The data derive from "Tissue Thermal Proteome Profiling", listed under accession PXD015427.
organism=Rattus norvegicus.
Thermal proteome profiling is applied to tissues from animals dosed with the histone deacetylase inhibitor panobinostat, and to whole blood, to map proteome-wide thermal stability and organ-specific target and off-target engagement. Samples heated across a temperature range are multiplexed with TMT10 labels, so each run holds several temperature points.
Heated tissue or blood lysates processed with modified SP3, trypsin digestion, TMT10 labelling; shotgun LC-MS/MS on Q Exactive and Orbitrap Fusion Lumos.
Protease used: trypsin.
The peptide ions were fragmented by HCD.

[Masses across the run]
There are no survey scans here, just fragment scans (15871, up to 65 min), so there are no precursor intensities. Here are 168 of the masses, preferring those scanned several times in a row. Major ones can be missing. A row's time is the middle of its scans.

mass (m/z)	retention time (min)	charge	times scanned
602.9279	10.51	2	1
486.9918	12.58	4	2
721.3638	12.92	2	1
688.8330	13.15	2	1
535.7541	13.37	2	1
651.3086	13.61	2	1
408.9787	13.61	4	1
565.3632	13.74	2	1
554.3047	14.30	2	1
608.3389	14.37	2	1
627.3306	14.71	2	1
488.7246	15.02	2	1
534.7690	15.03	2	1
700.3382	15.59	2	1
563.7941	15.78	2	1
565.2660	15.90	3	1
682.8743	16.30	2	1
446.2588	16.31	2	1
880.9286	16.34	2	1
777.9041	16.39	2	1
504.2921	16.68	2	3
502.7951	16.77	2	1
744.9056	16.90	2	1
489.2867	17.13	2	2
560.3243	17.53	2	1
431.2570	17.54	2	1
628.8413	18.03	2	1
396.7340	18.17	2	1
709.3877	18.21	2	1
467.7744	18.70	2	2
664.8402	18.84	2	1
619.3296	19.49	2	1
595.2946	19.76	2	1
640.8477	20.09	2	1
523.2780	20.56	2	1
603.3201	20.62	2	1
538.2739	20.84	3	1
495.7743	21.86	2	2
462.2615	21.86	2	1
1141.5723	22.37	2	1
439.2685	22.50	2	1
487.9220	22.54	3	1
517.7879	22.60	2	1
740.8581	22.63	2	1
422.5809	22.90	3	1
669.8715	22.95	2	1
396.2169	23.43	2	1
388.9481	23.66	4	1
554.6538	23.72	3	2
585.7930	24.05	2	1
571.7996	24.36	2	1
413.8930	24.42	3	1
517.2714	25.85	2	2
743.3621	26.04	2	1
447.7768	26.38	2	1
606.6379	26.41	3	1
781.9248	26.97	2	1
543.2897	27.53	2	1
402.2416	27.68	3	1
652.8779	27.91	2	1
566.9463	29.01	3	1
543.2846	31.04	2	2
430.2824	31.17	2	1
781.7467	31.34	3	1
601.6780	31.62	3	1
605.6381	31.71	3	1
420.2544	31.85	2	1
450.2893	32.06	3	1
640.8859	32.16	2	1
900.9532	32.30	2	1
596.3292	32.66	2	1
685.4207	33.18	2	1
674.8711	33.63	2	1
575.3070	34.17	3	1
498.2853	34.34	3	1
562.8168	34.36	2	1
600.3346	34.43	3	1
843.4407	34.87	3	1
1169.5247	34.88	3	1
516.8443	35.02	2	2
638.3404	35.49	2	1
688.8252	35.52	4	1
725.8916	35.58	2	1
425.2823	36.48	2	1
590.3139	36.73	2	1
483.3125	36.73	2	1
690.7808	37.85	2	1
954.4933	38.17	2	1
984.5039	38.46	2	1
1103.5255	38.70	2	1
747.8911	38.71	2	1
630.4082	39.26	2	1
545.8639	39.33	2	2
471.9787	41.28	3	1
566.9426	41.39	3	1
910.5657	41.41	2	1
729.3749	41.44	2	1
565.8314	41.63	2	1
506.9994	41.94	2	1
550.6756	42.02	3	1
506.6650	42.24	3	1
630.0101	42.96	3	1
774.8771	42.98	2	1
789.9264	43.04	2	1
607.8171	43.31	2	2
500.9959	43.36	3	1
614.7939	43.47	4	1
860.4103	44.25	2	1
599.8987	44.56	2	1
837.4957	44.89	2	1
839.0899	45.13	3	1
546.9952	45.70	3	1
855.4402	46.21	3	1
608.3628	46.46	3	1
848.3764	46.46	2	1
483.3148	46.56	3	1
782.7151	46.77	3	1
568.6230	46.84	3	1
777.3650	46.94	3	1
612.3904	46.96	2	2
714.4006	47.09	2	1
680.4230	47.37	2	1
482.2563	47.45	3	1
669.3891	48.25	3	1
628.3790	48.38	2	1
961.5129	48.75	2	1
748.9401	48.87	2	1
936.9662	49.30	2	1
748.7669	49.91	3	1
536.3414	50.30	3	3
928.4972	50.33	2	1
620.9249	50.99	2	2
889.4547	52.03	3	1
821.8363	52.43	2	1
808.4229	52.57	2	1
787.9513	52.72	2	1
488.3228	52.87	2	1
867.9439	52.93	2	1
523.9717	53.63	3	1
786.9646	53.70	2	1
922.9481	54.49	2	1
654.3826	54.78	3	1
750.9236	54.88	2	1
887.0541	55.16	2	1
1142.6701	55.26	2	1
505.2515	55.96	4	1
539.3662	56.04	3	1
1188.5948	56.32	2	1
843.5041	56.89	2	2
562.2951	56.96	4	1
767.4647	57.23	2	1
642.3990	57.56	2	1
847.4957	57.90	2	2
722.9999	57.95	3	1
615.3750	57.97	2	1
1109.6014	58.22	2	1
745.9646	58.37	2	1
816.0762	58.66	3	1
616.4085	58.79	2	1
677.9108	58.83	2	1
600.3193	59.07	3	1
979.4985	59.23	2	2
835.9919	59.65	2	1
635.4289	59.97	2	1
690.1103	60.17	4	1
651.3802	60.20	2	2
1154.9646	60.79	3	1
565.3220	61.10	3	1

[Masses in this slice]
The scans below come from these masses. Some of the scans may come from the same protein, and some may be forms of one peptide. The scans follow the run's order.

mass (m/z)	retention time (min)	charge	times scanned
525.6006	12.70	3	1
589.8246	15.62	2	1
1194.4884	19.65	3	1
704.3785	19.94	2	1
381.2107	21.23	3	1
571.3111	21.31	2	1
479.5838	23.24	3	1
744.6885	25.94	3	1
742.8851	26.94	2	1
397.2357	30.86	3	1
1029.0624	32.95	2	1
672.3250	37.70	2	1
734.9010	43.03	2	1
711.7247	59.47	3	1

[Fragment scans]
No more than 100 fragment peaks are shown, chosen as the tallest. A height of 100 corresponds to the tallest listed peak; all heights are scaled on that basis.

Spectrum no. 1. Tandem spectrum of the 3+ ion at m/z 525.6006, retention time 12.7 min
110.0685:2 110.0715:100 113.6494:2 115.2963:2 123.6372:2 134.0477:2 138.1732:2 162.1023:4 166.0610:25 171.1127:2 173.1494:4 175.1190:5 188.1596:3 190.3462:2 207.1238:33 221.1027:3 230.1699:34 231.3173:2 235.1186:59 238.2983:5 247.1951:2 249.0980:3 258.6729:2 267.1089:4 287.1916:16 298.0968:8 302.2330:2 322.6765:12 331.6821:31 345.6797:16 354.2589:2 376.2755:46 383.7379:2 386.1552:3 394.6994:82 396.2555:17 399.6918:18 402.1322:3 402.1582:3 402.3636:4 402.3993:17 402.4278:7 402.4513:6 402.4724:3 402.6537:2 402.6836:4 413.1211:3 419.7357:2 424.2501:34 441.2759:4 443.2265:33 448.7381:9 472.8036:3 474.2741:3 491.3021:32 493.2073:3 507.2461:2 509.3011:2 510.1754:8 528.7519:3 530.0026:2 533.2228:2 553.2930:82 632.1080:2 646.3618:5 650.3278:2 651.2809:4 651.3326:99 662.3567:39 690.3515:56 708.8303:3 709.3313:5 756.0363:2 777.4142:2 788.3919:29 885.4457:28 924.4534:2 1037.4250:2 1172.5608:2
Matched peaks:
376.2755: y1 +K(tmt)
491.3021: y2 +D
651.3326: y3 +C(cam)
788.3919: y4 +H
394.6994: y4++
885.4457: y5 +P
443.2265: y5++
287.1916: b1 +(tmt)-G
424.2501: b2 +H
553.2930: b3 +E
690.3515: b4 +H
345.6797: b4++
474.2741: y2-NH3
396.2555: a2
662.3567: a4
207.1238: internal HP-CO
235.1186: internal HP
249.0980: internal HE-H2O
267.1089: internal HE
298.0968: internal HC(cam)
413.1211: internal HC(cam)D
510.1754: internal PHC(cam)D
110.0715: imm. H
230.1699: intact tag
Proposed peptide: (tmt)-GHEHPHC(cam)DK(tmt)
ID confidence: very strong, 99%
Other contenders: none in contention
Protein: Histidine-rich glycoprotein (Hrg, Q99PS8)

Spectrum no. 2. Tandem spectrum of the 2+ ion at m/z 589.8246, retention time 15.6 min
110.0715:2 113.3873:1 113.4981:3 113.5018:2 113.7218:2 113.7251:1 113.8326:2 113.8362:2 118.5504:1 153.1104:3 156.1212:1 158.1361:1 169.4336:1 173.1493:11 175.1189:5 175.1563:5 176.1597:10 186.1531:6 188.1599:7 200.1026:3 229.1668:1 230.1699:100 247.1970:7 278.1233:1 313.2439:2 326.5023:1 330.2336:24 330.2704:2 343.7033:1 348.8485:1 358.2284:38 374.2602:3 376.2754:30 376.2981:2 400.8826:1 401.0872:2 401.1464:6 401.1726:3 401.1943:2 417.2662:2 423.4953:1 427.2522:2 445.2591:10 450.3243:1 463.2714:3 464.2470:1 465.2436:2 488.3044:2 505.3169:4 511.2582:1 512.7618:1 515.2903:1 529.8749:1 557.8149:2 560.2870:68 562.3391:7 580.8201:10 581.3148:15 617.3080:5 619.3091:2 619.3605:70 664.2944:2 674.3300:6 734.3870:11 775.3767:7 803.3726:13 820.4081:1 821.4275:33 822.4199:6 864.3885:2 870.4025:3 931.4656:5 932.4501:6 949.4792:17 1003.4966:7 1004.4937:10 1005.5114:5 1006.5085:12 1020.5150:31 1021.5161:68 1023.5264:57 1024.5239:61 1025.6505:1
Matched peaks:
376.2754: y1 +K(tmt)
505.3169: y2 +E
562.3391: y3 +G
619.3605: y4 +G
734.3870: y5 +D
358.2284: b2 +(tmt)-GA
445.2591: b3 +S
560.2870: b4 +D
617.3080: b5 +G
674.3300: b6 +G
803.3726: b7 +E
427.2522: b3-H2O
330.2336: a2
417.2662: a3
775.3767: a7
580.8201: prec-H2O++
581.3148: prec-NH3++
230.1699: intact tag
Proposed peptide: (tmt)-GASDGGEK(tmt)
ID confidence: moderate, 75%
Other contenders: none in contention

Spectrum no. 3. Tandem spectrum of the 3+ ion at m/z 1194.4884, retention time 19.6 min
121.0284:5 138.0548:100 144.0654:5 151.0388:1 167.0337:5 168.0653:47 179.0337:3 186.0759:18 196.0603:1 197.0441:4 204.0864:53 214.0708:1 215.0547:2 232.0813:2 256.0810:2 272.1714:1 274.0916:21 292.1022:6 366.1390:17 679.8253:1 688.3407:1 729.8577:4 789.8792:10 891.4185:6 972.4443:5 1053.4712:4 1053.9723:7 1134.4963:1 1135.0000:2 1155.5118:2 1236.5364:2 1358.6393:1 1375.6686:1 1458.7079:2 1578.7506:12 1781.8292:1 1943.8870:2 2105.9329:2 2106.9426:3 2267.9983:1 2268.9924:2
Matched peaks: no ion series assigned
Proposed peptide: none found

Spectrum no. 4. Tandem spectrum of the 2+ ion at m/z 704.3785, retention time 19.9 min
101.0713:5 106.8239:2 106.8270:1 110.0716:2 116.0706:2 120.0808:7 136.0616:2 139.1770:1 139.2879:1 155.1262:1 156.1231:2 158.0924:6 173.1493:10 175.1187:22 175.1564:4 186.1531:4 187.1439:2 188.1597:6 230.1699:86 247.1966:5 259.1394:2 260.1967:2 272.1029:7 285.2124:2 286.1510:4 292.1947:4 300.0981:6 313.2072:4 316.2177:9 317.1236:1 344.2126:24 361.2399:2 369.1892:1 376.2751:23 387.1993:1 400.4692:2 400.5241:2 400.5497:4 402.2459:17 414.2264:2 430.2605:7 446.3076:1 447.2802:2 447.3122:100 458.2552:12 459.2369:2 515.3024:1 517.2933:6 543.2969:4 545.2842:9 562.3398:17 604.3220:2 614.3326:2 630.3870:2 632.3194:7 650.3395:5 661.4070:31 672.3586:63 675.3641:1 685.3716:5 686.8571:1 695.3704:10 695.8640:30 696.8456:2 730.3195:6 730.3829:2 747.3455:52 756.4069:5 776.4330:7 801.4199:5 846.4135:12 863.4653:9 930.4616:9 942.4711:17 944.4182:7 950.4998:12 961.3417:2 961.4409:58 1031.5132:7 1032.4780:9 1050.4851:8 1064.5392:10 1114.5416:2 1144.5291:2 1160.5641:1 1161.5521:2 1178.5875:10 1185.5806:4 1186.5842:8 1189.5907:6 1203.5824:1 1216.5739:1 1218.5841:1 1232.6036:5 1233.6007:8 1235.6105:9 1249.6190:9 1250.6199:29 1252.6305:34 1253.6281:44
Matched peaks:
376.2751: y1 +K(tmt)
447.3122: y2 +A
562.3398: y3 +D
661.4070: y4 +V
776.4330: y5 +D
863.4653: y6 +S
950.4998: y7 +S
1064.5392: y8 +N
344.2126: b1 +(tmt)-N
458.2552: b2 +N
545.2842: b3 +S
632.3194: b4 +S
747.3455: b5 +D
846.4135: b6 +V
961.4409: b7 +D
1032.4780: b8 +A
730.3195: b5-NH3
944.4182: b7-NH3
316.2177: a1
430.2605: a2
517.2933: a3
604.3220: a4
695.3704: prec-H2O++
695.8640: prec-NH3++
230.1699: intact tag
Proposed peptide: (tmt)-NNSSDVDAK(tmt)
ID confidence: very strong, 99%
Other contenders: none in contention
Protein: Cap binding complex dependent translation initiation factor (Ctif, D3ZD47)

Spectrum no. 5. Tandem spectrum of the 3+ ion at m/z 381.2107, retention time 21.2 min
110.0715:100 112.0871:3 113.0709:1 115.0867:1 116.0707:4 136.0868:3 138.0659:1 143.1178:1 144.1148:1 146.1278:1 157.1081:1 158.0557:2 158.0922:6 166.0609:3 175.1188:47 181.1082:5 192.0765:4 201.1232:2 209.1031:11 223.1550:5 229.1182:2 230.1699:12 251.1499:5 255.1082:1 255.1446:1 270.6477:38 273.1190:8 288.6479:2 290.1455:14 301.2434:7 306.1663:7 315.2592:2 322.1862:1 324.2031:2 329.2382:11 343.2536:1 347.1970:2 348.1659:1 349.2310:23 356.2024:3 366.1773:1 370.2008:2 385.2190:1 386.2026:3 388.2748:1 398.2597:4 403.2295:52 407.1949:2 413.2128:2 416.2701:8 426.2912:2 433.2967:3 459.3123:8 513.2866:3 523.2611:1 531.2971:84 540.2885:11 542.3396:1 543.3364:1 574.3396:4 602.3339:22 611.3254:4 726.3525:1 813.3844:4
Matched peaks:
175.1188: y1 +R
290.1455: y2 +D
403.2295: y3 +L
540.2885: y4 +H
270.6477: y4++
611.3254: y5 +A
306.1663: y5++
726.3525: y6 +D
813.3844: y7 +S
407.1949: y7++
329.2382: b1 +(tmt)-V
416.2701: b2 +S
531.2971: b3 +D
602.3339: b4 +A
370.2008: b5++ +H
157.1081: y1-H2O
158.0922: y1-NH3
273.1190: y2-NH3
385.2190: y3-H2O
386.2026: y3-NH3
523.2611: y4-NH3
398.2597: b2-H2O
513.2866: b3-H2O
301.2434: a1
388.2748: a2
574.3396: a4
181.1082: internal AH-CO
201.1232: internal LD-CO
209.1031: internal AH
223.1550: internal HL-CO
229.1182: internal LD
251.1499: internal HL
322.1862: internal AHL
366.1773: internal HLD
110.0715: imm. H
112.0871: imm. R-NH3
230.1699: intact tag
Proposed peptide: (tmt)-VSDAHLDR
ID confidence: very strong, 99%
Other contenders: none in contention
Protein: Histidine-rich glycoprotein (Hrg, Q99PS8)

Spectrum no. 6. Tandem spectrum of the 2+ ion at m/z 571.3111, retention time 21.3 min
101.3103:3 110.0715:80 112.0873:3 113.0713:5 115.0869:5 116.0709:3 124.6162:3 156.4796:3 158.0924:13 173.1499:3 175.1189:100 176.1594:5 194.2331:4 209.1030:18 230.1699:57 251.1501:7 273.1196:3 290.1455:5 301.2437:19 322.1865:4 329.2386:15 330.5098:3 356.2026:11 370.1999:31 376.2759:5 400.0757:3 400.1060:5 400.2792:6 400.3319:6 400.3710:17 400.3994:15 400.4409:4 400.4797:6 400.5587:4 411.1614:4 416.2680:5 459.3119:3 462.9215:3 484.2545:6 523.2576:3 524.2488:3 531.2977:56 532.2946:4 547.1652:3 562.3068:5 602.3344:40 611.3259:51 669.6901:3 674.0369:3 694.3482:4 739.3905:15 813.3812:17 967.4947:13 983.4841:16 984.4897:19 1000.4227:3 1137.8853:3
The same neutral mass as scan 5, at another charge and at about the same time. Recurring here: scan 5's b2, b3, b4, b5++, y1, y2, y5 and y7.
Matched peaks:
175.1189: y1 +R
290.1455: y2 +D
611.3259: y5 +AHL
813.3812: y7 +SD
329.2386: b1 +(tmt)-V
416.2680: b2 +S
531.2977: b3 +D
602.3344: b4 +A
739.3905: b5 +H
370.1999: b5++
967.4947: b7 +LD
484.2545: b7++
158.0924: y1-NH3
273.1196: y2-NH3
523.2576: y4-NH3
301.2437: a1
562.3068: prec-H2O++
209.1030: internal AH
251.1501: internal HL
322.1865: internal AHL
411.1614: internal SDAH
110.0715: imm. H
112.0873: imm. R-NH3
230.1699: intact tag
Proposed peptide: (tmt)-VSDAHLDR
ID confidence: very strong, 99%
Other contenders: none in contention
Protein: Histidine-rich glycoprotein (Hrg, Q99PS8)

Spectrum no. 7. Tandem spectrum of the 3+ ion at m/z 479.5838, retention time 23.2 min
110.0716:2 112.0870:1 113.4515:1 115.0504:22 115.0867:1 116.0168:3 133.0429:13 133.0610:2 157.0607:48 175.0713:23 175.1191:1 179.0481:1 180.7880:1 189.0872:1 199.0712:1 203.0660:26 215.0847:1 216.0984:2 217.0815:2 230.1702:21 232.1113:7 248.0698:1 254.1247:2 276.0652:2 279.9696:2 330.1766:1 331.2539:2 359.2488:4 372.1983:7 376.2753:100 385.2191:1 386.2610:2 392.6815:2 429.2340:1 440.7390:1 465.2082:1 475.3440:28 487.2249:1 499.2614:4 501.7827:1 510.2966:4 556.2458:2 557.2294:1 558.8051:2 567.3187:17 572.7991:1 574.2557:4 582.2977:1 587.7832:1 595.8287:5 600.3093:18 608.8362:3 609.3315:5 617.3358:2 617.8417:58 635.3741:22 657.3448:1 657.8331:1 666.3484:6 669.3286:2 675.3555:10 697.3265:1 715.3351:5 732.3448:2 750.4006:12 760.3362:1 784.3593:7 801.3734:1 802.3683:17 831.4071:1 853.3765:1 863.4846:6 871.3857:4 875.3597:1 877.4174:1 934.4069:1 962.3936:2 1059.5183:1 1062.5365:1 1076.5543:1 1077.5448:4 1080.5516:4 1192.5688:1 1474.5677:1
Matched peaks:
376.2753: y1 +K(tmt)
475.3440: y2 +V
635.3741: y3 +C(cam)
750.4006: y4 +D
863.4846: y5 +L
510.2966: y6++ +R
567.3187: y7++ +N
617.8417: y8++ +T
675.3555: y9++ +D
203.0660: b2 +SD
574.2557: b5 +TNR
802.3683: b7 +LD
962.3936: b8 +C(cam)
359.2488: y1-NH3
501.7827: y6-NH3++
558.8051: y7-NH3++
608.8362: y8-H2O++
609.3315: y8-NH3++
666.3484: y9-H2O++
556.2458: b5-H2O
557.2294: b5-NH3
669.3286: b6-H2O
784.3593: b7-H2O
392.6815: b7-H2O++
175.0713: a2
934.4069: a8
189.0872: internal DT-CO
199.0712: internal DT-H2O
216.0984: internal TN
217.0815: internal DT
248.0698: internal DC(cam)-CO
276.0652: internal DC(cam)
372.1983: internal TNR
385.2191: internal RLD
487.2249: internal DTNR
499.2614: internal NRLD
112.0870: imm. R-NH3
133.0429: imm. C(cam)
230.1702: intact tag
Proposed peptide: SDTNRLDC(cam)VK(tmt)
ID confidence: very strong, 99%
Other contenders: none in contention
Protein: Extracellular matrix protein 1 (Ecm1, Q62894)

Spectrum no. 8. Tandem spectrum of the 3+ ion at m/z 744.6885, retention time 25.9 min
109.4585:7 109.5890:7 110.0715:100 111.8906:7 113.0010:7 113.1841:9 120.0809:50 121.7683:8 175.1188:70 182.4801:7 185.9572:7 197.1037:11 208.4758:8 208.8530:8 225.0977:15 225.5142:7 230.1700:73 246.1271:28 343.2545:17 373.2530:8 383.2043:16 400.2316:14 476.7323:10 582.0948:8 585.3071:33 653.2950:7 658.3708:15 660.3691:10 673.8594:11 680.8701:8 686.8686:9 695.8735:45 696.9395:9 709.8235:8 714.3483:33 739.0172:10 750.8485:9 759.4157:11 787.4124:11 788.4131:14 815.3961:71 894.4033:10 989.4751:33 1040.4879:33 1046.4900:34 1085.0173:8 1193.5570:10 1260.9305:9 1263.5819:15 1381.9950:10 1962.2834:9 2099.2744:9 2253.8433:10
Matched peaks:
175.1188: y1 +R
400.2316: y3 +PQ
585.3071: y5 +GQ
714.3483: y6 +E
815.3961: y7 +T
476.7323: y8++ +H
343.2545: b1 +(tmt)-L
658.3708: b6
787.4124: b7 +E
989.4751: b9 +SD
1046.4900: b10 +G
1193.5570: b11 +F
383.2043: y3-NH3
750.8485: b14-H2O++
759.4157: a7
739.0172: prec-NH3+++
197.1037: internal SH-CO
225.0977: internal SH
110.0715: imm. H
120.0809: imm. F
230.1700: intact tag
Proposed peptide: (tmt)-LSGGGGESDGFSHTEGQPQR
ID confidence: very strong, 99%
Other contenders: none in contention
Protein: RNA-binding protein 33 (RGD1310651_predicted, A6KJL4)

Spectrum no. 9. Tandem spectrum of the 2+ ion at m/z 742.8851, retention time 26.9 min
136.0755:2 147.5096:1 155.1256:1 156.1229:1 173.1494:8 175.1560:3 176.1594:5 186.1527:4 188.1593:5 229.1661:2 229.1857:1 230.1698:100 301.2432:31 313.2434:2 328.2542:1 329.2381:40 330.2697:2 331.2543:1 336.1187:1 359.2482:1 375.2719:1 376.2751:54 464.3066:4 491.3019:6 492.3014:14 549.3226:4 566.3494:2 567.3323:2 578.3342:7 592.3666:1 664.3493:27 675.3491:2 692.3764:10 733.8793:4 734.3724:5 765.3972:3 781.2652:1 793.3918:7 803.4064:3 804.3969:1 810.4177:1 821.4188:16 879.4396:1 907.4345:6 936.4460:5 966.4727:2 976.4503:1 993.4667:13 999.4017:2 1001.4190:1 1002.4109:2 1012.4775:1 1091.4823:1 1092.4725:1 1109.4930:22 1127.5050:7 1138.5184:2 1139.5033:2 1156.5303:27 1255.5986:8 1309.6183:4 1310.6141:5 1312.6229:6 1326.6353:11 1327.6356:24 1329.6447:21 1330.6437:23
Matched peaks:
376.2751: y1 +K(tmt)
491.3019: y2 +D
578.3342: y3 +S
692.3764: y4 +N
821.4188: y5 +E
936.4460: y6 +D
993.4667: y7 +G
1156.5303: y8 +Y
329.2381: b1 +(tmt)-V
492.3014: b2 +Y
549.3226: b3 +G
664.3493: b4 +D
793.3918: b5 +E
907.4345: b6 +N
1109.4930: b8 +SD
359.2482: y1-NH3
675.3491: y4-NH3
803.4064: y5-H2O
804.3969: y5-NH3
1138.5184: y8-H2O
1139.5033: y8-NH3
976.4503: b7-H2O
1091.4823: b8-H2O
1092.4725: b8-NH3
301.2432: a1
464.3066: a2
765.3972: a5
879.4396: a6
733.8793: prec-H2O++
734.3724: prec-NH3++
336.1187: internal YGD
136.0755: imm. Y
230.1698: intact tag
Proposed peptide: (tmt)-VYGDENSDK(tmt)
ID confidence: very strong, 99%
Other contenders: none in contention
Protein: C-Jun-amino-terminal kinase-interacting protein 4 (Spag9, A0A0G2K6E8)

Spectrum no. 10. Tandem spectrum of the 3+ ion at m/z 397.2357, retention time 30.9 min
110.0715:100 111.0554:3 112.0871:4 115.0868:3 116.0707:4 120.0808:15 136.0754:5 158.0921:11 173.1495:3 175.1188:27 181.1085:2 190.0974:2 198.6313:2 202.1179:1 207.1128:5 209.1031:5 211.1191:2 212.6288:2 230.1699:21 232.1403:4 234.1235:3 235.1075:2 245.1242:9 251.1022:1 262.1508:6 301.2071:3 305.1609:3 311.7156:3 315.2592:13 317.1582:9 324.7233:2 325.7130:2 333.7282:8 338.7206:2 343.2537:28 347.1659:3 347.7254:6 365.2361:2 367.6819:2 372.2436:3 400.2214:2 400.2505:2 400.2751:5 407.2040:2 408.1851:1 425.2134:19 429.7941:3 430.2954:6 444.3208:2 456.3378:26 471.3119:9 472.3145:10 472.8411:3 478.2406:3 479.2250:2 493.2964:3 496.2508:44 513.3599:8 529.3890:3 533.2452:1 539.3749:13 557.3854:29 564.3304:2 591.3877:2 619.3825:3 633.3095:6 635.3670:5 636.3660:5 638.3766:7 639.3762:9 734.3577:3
Matched peaks:
175.1188: y1 +R
262.1508: y2 +S
425.2134: y3 +Y
496.2508: y4 +A
633.3095: y5 +H
317.1582: y5++
734.3577: y6 +T
367.6819: y6++
343.2537: b1 +(tmt)-I
456.3378: b2 +L
557.3854: b3 +T
347.7254: b4++ +H
158.0921: y1-NH3
245.1242: y2-NH3
407.2040: y3-H2O
408.1851: y3-NH3
478.2406: y4-H2O
479.2250: y4-NH3
539.3749: b3-H2O
338.7206: b4-H2O++
315.2592: a1
529.3890: a3
181.1085: internal HA-CO
207.1128: internal AY-CO
209.1031: internal HA
235.1075: internal AY
251.1022: internal YS
110.0715: imm. H
112.0871: imm. R-NH3
136.0754: imm. Y
230.1699: intact tag
Proposed peptide: (tmt)-ILTHAYSR
ID confidence: very strong, 99%
Other contenders: none in contention
Protein: Translation initiation factor eIF2B subunit alpha (Eif2b1, Q64270)

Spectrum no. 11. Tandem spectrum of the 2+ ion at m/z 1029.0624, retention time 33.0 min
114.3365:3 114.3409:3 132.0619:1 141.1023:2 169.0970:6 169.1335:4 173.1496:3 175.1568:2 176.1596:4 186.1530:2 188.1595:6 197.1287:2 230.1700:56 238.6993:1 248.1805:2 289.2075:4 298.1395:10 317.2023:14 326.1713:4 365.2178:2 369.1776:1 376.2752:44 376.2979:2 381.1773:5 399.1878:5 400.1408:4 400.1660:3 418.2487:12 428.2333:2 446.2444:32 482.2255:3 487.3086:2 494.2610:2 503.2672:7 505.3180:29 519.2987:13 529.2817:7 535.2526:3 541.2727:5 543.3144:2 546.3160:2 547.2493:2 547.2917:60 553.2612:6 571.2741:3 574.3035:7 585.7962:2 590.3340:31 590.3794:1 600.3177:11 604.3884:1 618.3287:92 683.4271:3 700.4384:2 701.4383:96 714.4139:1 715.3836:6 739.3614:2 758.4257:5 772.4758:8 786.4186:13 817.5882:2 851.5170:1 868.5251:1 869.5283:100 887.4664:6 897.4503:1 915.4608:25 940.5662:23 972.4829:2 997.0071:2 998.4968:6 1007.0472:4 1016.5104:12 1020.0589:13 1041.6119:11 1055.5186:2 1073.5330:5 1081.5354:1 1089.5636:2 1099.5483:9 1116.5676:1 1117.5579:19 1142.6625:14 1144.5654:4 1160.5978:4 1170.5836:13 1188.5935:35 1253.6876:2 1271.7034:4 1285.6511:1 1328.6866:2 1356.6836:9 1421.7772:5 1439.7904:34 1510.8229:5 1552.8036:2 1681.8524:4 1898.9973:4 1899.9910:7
Matched peaks:
376.2752: y1 +K(tmt)
505.3180: y2 +E
604.3884: y3 +V
701.4383: y4 +P
772.4758: y5 +A
869.5283: y6 +P
940.5662: y7 +A
1041.6119: y8 +T
1142.6625: y9 +T
1271.7034: y10 +E
1439.7904: y12 +PA
1510.8229: y13 +A
317.2023: b1 +(tmt)-S
446.2444: b2 +E
547.2917: b3 +T
618.3287: b4 +A
715.3836: b5 +P
786.4186: b6 +A
915.4608: b7 +E
1016.5104: b8 +T
1117.5579: b9 +T
1188.5935: b10 +A
1285.6511: b11 +P
1356.6836: b12 +A
1552.8036: b14 +PV
1681.8524: b15 +E
487.3086: y2-H2O
683.4271: y4-H2O
851.5170: y6-H2O
1253.6876: y10-H2O
1421.7772: y12-H2O
428.2333: b2-H2O
529.2817: b3-H2O
600.3177: b4-H2O
897.4503: b7-H2O
998.4968: b8-H2O
1099.5483: b9-H2O
1170.5836: b10-H2O
289.2075: a1
418.2487: a2
519.2987: a3
590.3340: a4
758.4257: a6
887.4664: a7
1089.5636: a9
1160.5978: a10
1328.6866: a12
1020.0589: prec-H2O++
141.1023: internal AP-CO
169.0970: internal AP
169.1335: internal PV-CO
197.1287: internal PV
298.1395: internal PAE
326.1713: internal PVE
365.2178: internal PAPV
369.1776: internal APAE
399.1878: internal ETAP
494.2610: internal PAPVE
571.2741: internal PAETTA
230.1700: intact tag
Proposed peptide: (tmt)-SETAPAETTAPAPVEK(tmt)
ID confidence: very strong, 99%
Other contenders: none in contention
Protein: Histone H1.5 (H1-5, D3ZBN0)

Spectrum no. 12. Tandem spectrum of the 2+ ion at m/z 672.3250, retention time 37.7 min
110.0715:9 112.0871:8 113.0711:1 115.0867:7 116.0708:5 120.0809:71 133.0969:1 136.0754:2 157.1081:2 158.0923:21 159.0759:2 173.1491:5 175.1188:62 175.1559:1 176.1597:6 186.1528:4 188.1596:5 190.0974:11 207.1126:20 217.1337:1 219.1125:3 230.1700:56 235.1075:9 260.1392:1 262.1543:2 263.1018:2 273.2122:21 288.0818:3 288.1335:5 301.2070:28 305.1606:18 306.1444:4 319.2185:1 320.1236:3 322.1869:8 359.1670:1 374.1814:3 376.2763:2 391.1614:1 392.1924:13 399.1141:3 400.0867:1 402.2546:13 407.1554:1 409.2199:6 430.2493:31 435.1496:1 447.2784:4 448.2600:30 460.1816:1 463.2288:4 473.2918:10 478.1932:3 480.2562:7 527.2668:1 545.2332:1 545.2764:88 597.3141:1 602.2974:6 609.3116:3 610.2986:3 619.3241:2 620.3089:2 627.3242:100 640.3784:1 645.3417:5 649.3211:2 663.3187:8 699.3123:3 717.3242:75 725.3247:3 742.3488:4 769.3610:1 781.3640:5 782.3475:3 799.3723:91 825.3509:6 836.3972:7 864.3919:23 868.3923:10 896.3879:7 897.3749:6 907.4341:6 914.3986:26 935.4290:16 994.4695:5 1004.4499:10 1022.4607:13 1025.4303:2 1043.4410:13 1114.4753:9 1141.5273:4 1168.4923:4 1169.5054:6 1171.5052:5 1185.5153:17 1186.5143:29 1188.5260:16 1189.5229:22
Matched peaks:
175.1188: y1 +R
322.1869: y2 +F
409.2199: y3 +S
480.2562: y4 +A
627.3242: y5 +F
742.3488: y6 +D
799.3723: y7 +G
914.3986: y8 +N(deam)
1043.4410: y9 +E
301.2070: b1 +(tmt)-A
430.2493: b2 +E
545.2764: b3 +N(deam)
602.2974: b4 +G
717.3242: b5 +D
864.3919: b6 +F
935.4290: b7 +A
1022.4607: b8 +S
157.1081: y1-H2O
158.0923: y1-NH3
305.1606: y2-NH3
392.1924: y3-NH3
463.2288: y4-NH3
609.3116: y5-H2O
610.2986: y5-NH3
725.3247: y6-NH3
781.3640: y7-H2O
782.3475: y7-NH3
896.3879: y8-H2O
897.3749: y8-NH3
1025.4303: y9-H2O
527.2668: b3-H2O
699.3123: b5-H2O
1004.4499: b8-H2O
273.2122: a1
402.2546: a2
836.3972: a6
907.4341: a7
994.4695: a8
663.3187: prec-H2O++
159.0759: internal AS
207.1126: internal SF-CO
219.1125: internal FA
235.1075: internal SF
263.1018: internal DF
288.0818: internal N(deam)GD
288.1335: internal FAS-H2O
306.1444: internal FAS
320.1236: internal GDF
391.1614: internal GDFA
435.1496: internal N(deam)GDF
112.0871: imm. R-NH3
120.0809: imm. F
230.1700: intact tag
Proposed peptide: (tmt)-AEN(deam)GDFASFR
ID confidence: very strong, 99%
Other contenders: none in contention
Protein: Histidine-rich glycoprotein (Hrg, Q99PS8)

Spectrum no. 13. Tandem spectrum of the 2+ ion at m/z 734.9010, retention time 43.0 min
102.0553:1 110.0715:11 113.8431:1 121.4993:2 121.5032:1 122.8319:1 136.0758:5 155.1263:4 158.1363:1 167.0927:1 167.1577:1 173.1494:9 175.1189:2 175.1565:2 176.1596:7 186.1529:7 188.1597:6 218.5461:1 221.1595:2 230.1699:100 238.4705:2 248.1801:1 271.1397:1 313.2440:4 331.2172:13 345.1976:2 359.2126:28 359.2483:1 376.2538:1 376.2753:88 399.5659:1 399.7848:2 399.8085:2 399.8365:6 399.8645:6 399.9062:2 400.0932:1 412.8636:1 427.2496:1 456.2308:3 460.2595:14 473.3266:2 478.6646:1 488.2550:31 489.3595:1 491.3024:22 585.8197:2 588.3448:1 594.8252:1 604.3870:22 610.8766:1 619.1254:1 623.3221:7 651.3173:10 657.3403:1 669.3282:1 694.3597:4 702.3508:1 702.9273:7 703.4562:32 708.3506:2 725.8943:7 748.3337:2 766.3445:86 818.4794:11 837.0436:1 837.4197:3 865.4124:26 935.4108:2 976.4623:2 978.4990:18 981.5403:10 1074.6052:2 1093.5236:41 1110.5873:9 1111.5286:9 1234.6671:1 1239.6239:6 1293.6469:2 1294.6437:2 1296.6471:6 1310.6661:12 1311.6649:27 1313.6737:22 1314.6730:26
Matched peaks:
376.2753: y1 +K(tmt)
491.3024: y2 +D
604.3870: y3 +L
703.4562: y4 +V
818.4794: y5 +D
981.5403: y6 +Y
1110.5873: y7 +E
359.2126: b1 +(tmt)-E
488.2550: b2 +E
651.3173: b3 +Y
766.3445: b4 +D
865.4124: b5 +V
978.4990: b6 +L
1093.5236: b7 +D
359.2483: y1-NH3
748.3337: b4-H2O
331.2172: a1
460.2595: a2
623.3221: a3
837.4197: a5
725.8943: prec-H2O++
102.0553: imm. E
136.0758: imm. Y
230.1699: intact tag
Proposed peptide: (tmt)-EEYDVLDK(tmt)
ID confidence: very strong, 99%
Other contenders: none in contention
Protein: T-cell surface glycoprotein CD3 zeta chain (Cd247, M0R576)

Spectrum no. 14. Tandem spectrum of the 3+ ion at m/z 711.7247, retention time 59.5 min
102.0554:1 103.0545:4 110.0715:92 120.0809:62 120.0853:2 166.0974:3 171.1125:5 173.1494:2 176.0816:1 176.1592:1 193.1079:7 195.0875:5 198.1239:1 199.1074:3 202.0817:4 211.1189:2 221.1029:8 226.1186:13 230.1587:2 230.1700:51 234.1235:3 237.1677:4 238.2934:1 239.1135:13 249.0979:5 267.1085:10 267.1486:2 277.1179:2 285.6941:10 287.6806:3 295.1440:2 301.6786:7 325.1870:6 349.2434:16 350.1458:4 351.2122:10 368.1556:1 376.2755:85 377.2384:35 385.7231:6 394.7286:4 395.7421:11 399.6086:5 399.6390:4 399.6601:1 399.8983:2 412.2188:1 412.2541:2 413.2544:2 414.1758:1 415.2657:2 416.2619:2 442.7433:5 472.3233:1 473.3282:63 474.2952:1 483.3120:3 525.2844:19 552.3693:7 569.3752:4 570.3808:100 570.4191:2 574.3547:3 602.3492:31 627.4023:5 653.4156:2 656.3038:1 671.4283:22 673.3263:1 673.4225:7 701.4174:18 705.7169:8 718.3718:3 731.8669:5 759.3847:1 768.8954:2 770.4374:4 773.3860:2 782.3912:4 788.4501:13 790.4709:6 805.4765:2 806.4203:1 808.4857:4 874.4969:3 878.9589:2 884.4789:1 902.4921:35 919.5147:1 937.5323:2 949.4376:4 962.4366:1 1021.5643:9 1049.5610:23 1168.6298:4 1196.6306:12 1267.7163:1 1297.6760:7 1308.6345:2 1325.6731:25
Matched peaks:
376.2755: y1 +K(tmt)
473.3282: y2 +P
237.1677: y2++
570.3808: y3 +P
285.6941: y3++
671.4283: y4 +T
808.4857: y5 +H
937.5323: y6 +E
878.9589: y13++
377.2384: b1 +(tmt)-F
474.2952: b2 +P
602.3492: b3 +Q
701.4174: b4 +V
788.4501: b5 +S
902.4921: b6 +N
1049.5610: b7 +F
1196.6306: b8 +F
1325.6731: b9 +E
731.8669: b10++ +H
782.3912: b11++ +T
552.3693: y3-H2O
653.4156: y4-H2O
790.4709: y5-H2O
395.7421: y5-H2O++
919.5147: y6-H2O
770.4374: b5-H2O
884.4789: b6-H2O
1308.6345: b9-NH3
773.3860: b11-H2O++
349.2434: a1
574.3547: a3
673.4225: a4
874.4969: a6
1021.5643: a7
1168.6298: a8
1297.6760: a9
705.7169: prec-H2O+++
171.1125: internal TP-CO
198.1239: internal PQ-CO
199.1074: internal TP
202.0817: internal SN
211.1189: internal HT-CO
221.1029: internal HT-H2O
226.1186: internal PQ
239.1135: internal HT
249.0979: internal EH-H2O
267.1085: internal EH
267.1486: internal FF-CO
277.1179: internal FE
295.1440: internal FF
325.1870: internal PQV
350.1458: internal EHT-H2O
368.1556: internal EHT
412.2188: internal PQVS
414.1758: internal FEH
673.3263: internal PQVSNF
102.0554: imm. E
110.0715: imm. H
120.0809: imm. F
230.1700: intact tag
Proposed peptide: (tmt)-FPQVSNFFEHTPPK(tmt)
ID confidence: very strong, 99%
Other contenders: none in contention
Protein: Histidine-rich glycoprotein (Hrg, Q99PS8)

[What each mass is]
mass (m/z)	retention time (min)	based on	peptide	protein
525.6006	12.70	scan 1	(tmt)-GHEHPHC(cam)DK(tmt)	Hrg
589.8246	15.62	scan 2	(tmt)-GASDGGEK(tmt) (uncertain)	-
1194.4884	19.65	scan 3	unlabelled	-
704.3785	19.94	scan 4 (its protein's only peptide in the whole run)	(tmt)-NNSSDVDAK(tmt)	Ctif (rests on one peptide)
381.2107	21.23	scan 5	(tmt)-VSDAHLDR	Hrg
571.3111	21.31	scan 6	(tmt)-VSDAHLDR	Hrg
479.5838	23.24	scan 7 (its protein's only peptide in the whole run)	SDTNRLDC(cam)VK(tmt)	Ecm1 (rests on one peptide)
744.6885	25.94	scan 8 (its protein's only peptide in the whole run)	(tmt)-LSGGGGESDGFSHTEGQPQR	RNA-binding protein 33 (A6KJL4) (rests on one peptide)
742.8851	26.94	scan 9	(tmt)-VYGDENSDK(tmt)	Spag9
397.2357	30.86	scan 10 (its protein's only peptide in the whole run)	(tmt)-ILTHAYSR	Eif2b1 (rests on one peptide)
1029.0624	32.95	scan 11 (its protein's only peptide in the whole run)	(tmt)-SETAPAETTAPAPVEK(tmt)	H1-5 (rests on one peptide)
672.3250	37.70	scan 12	(tmt)-AEN(deam)GDFASFR	Hrg
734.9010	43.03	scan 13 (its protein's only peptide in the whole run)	(tmt)-EEYDVLDK(tmt)	Cd247 (rests on one peptide)
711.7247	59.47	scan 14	(tmt)-FPQVSNFFEHTPPK(tmt)	Hrg

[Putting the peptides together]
- Scans 1, 5, 6, 12 and 14: 4 peptides of Histidine-rich glycoprotein (Hrg, Q99PS8). These scans cover residues 53-60, 165-174, 258-266 and 512-525 of its 525 residues.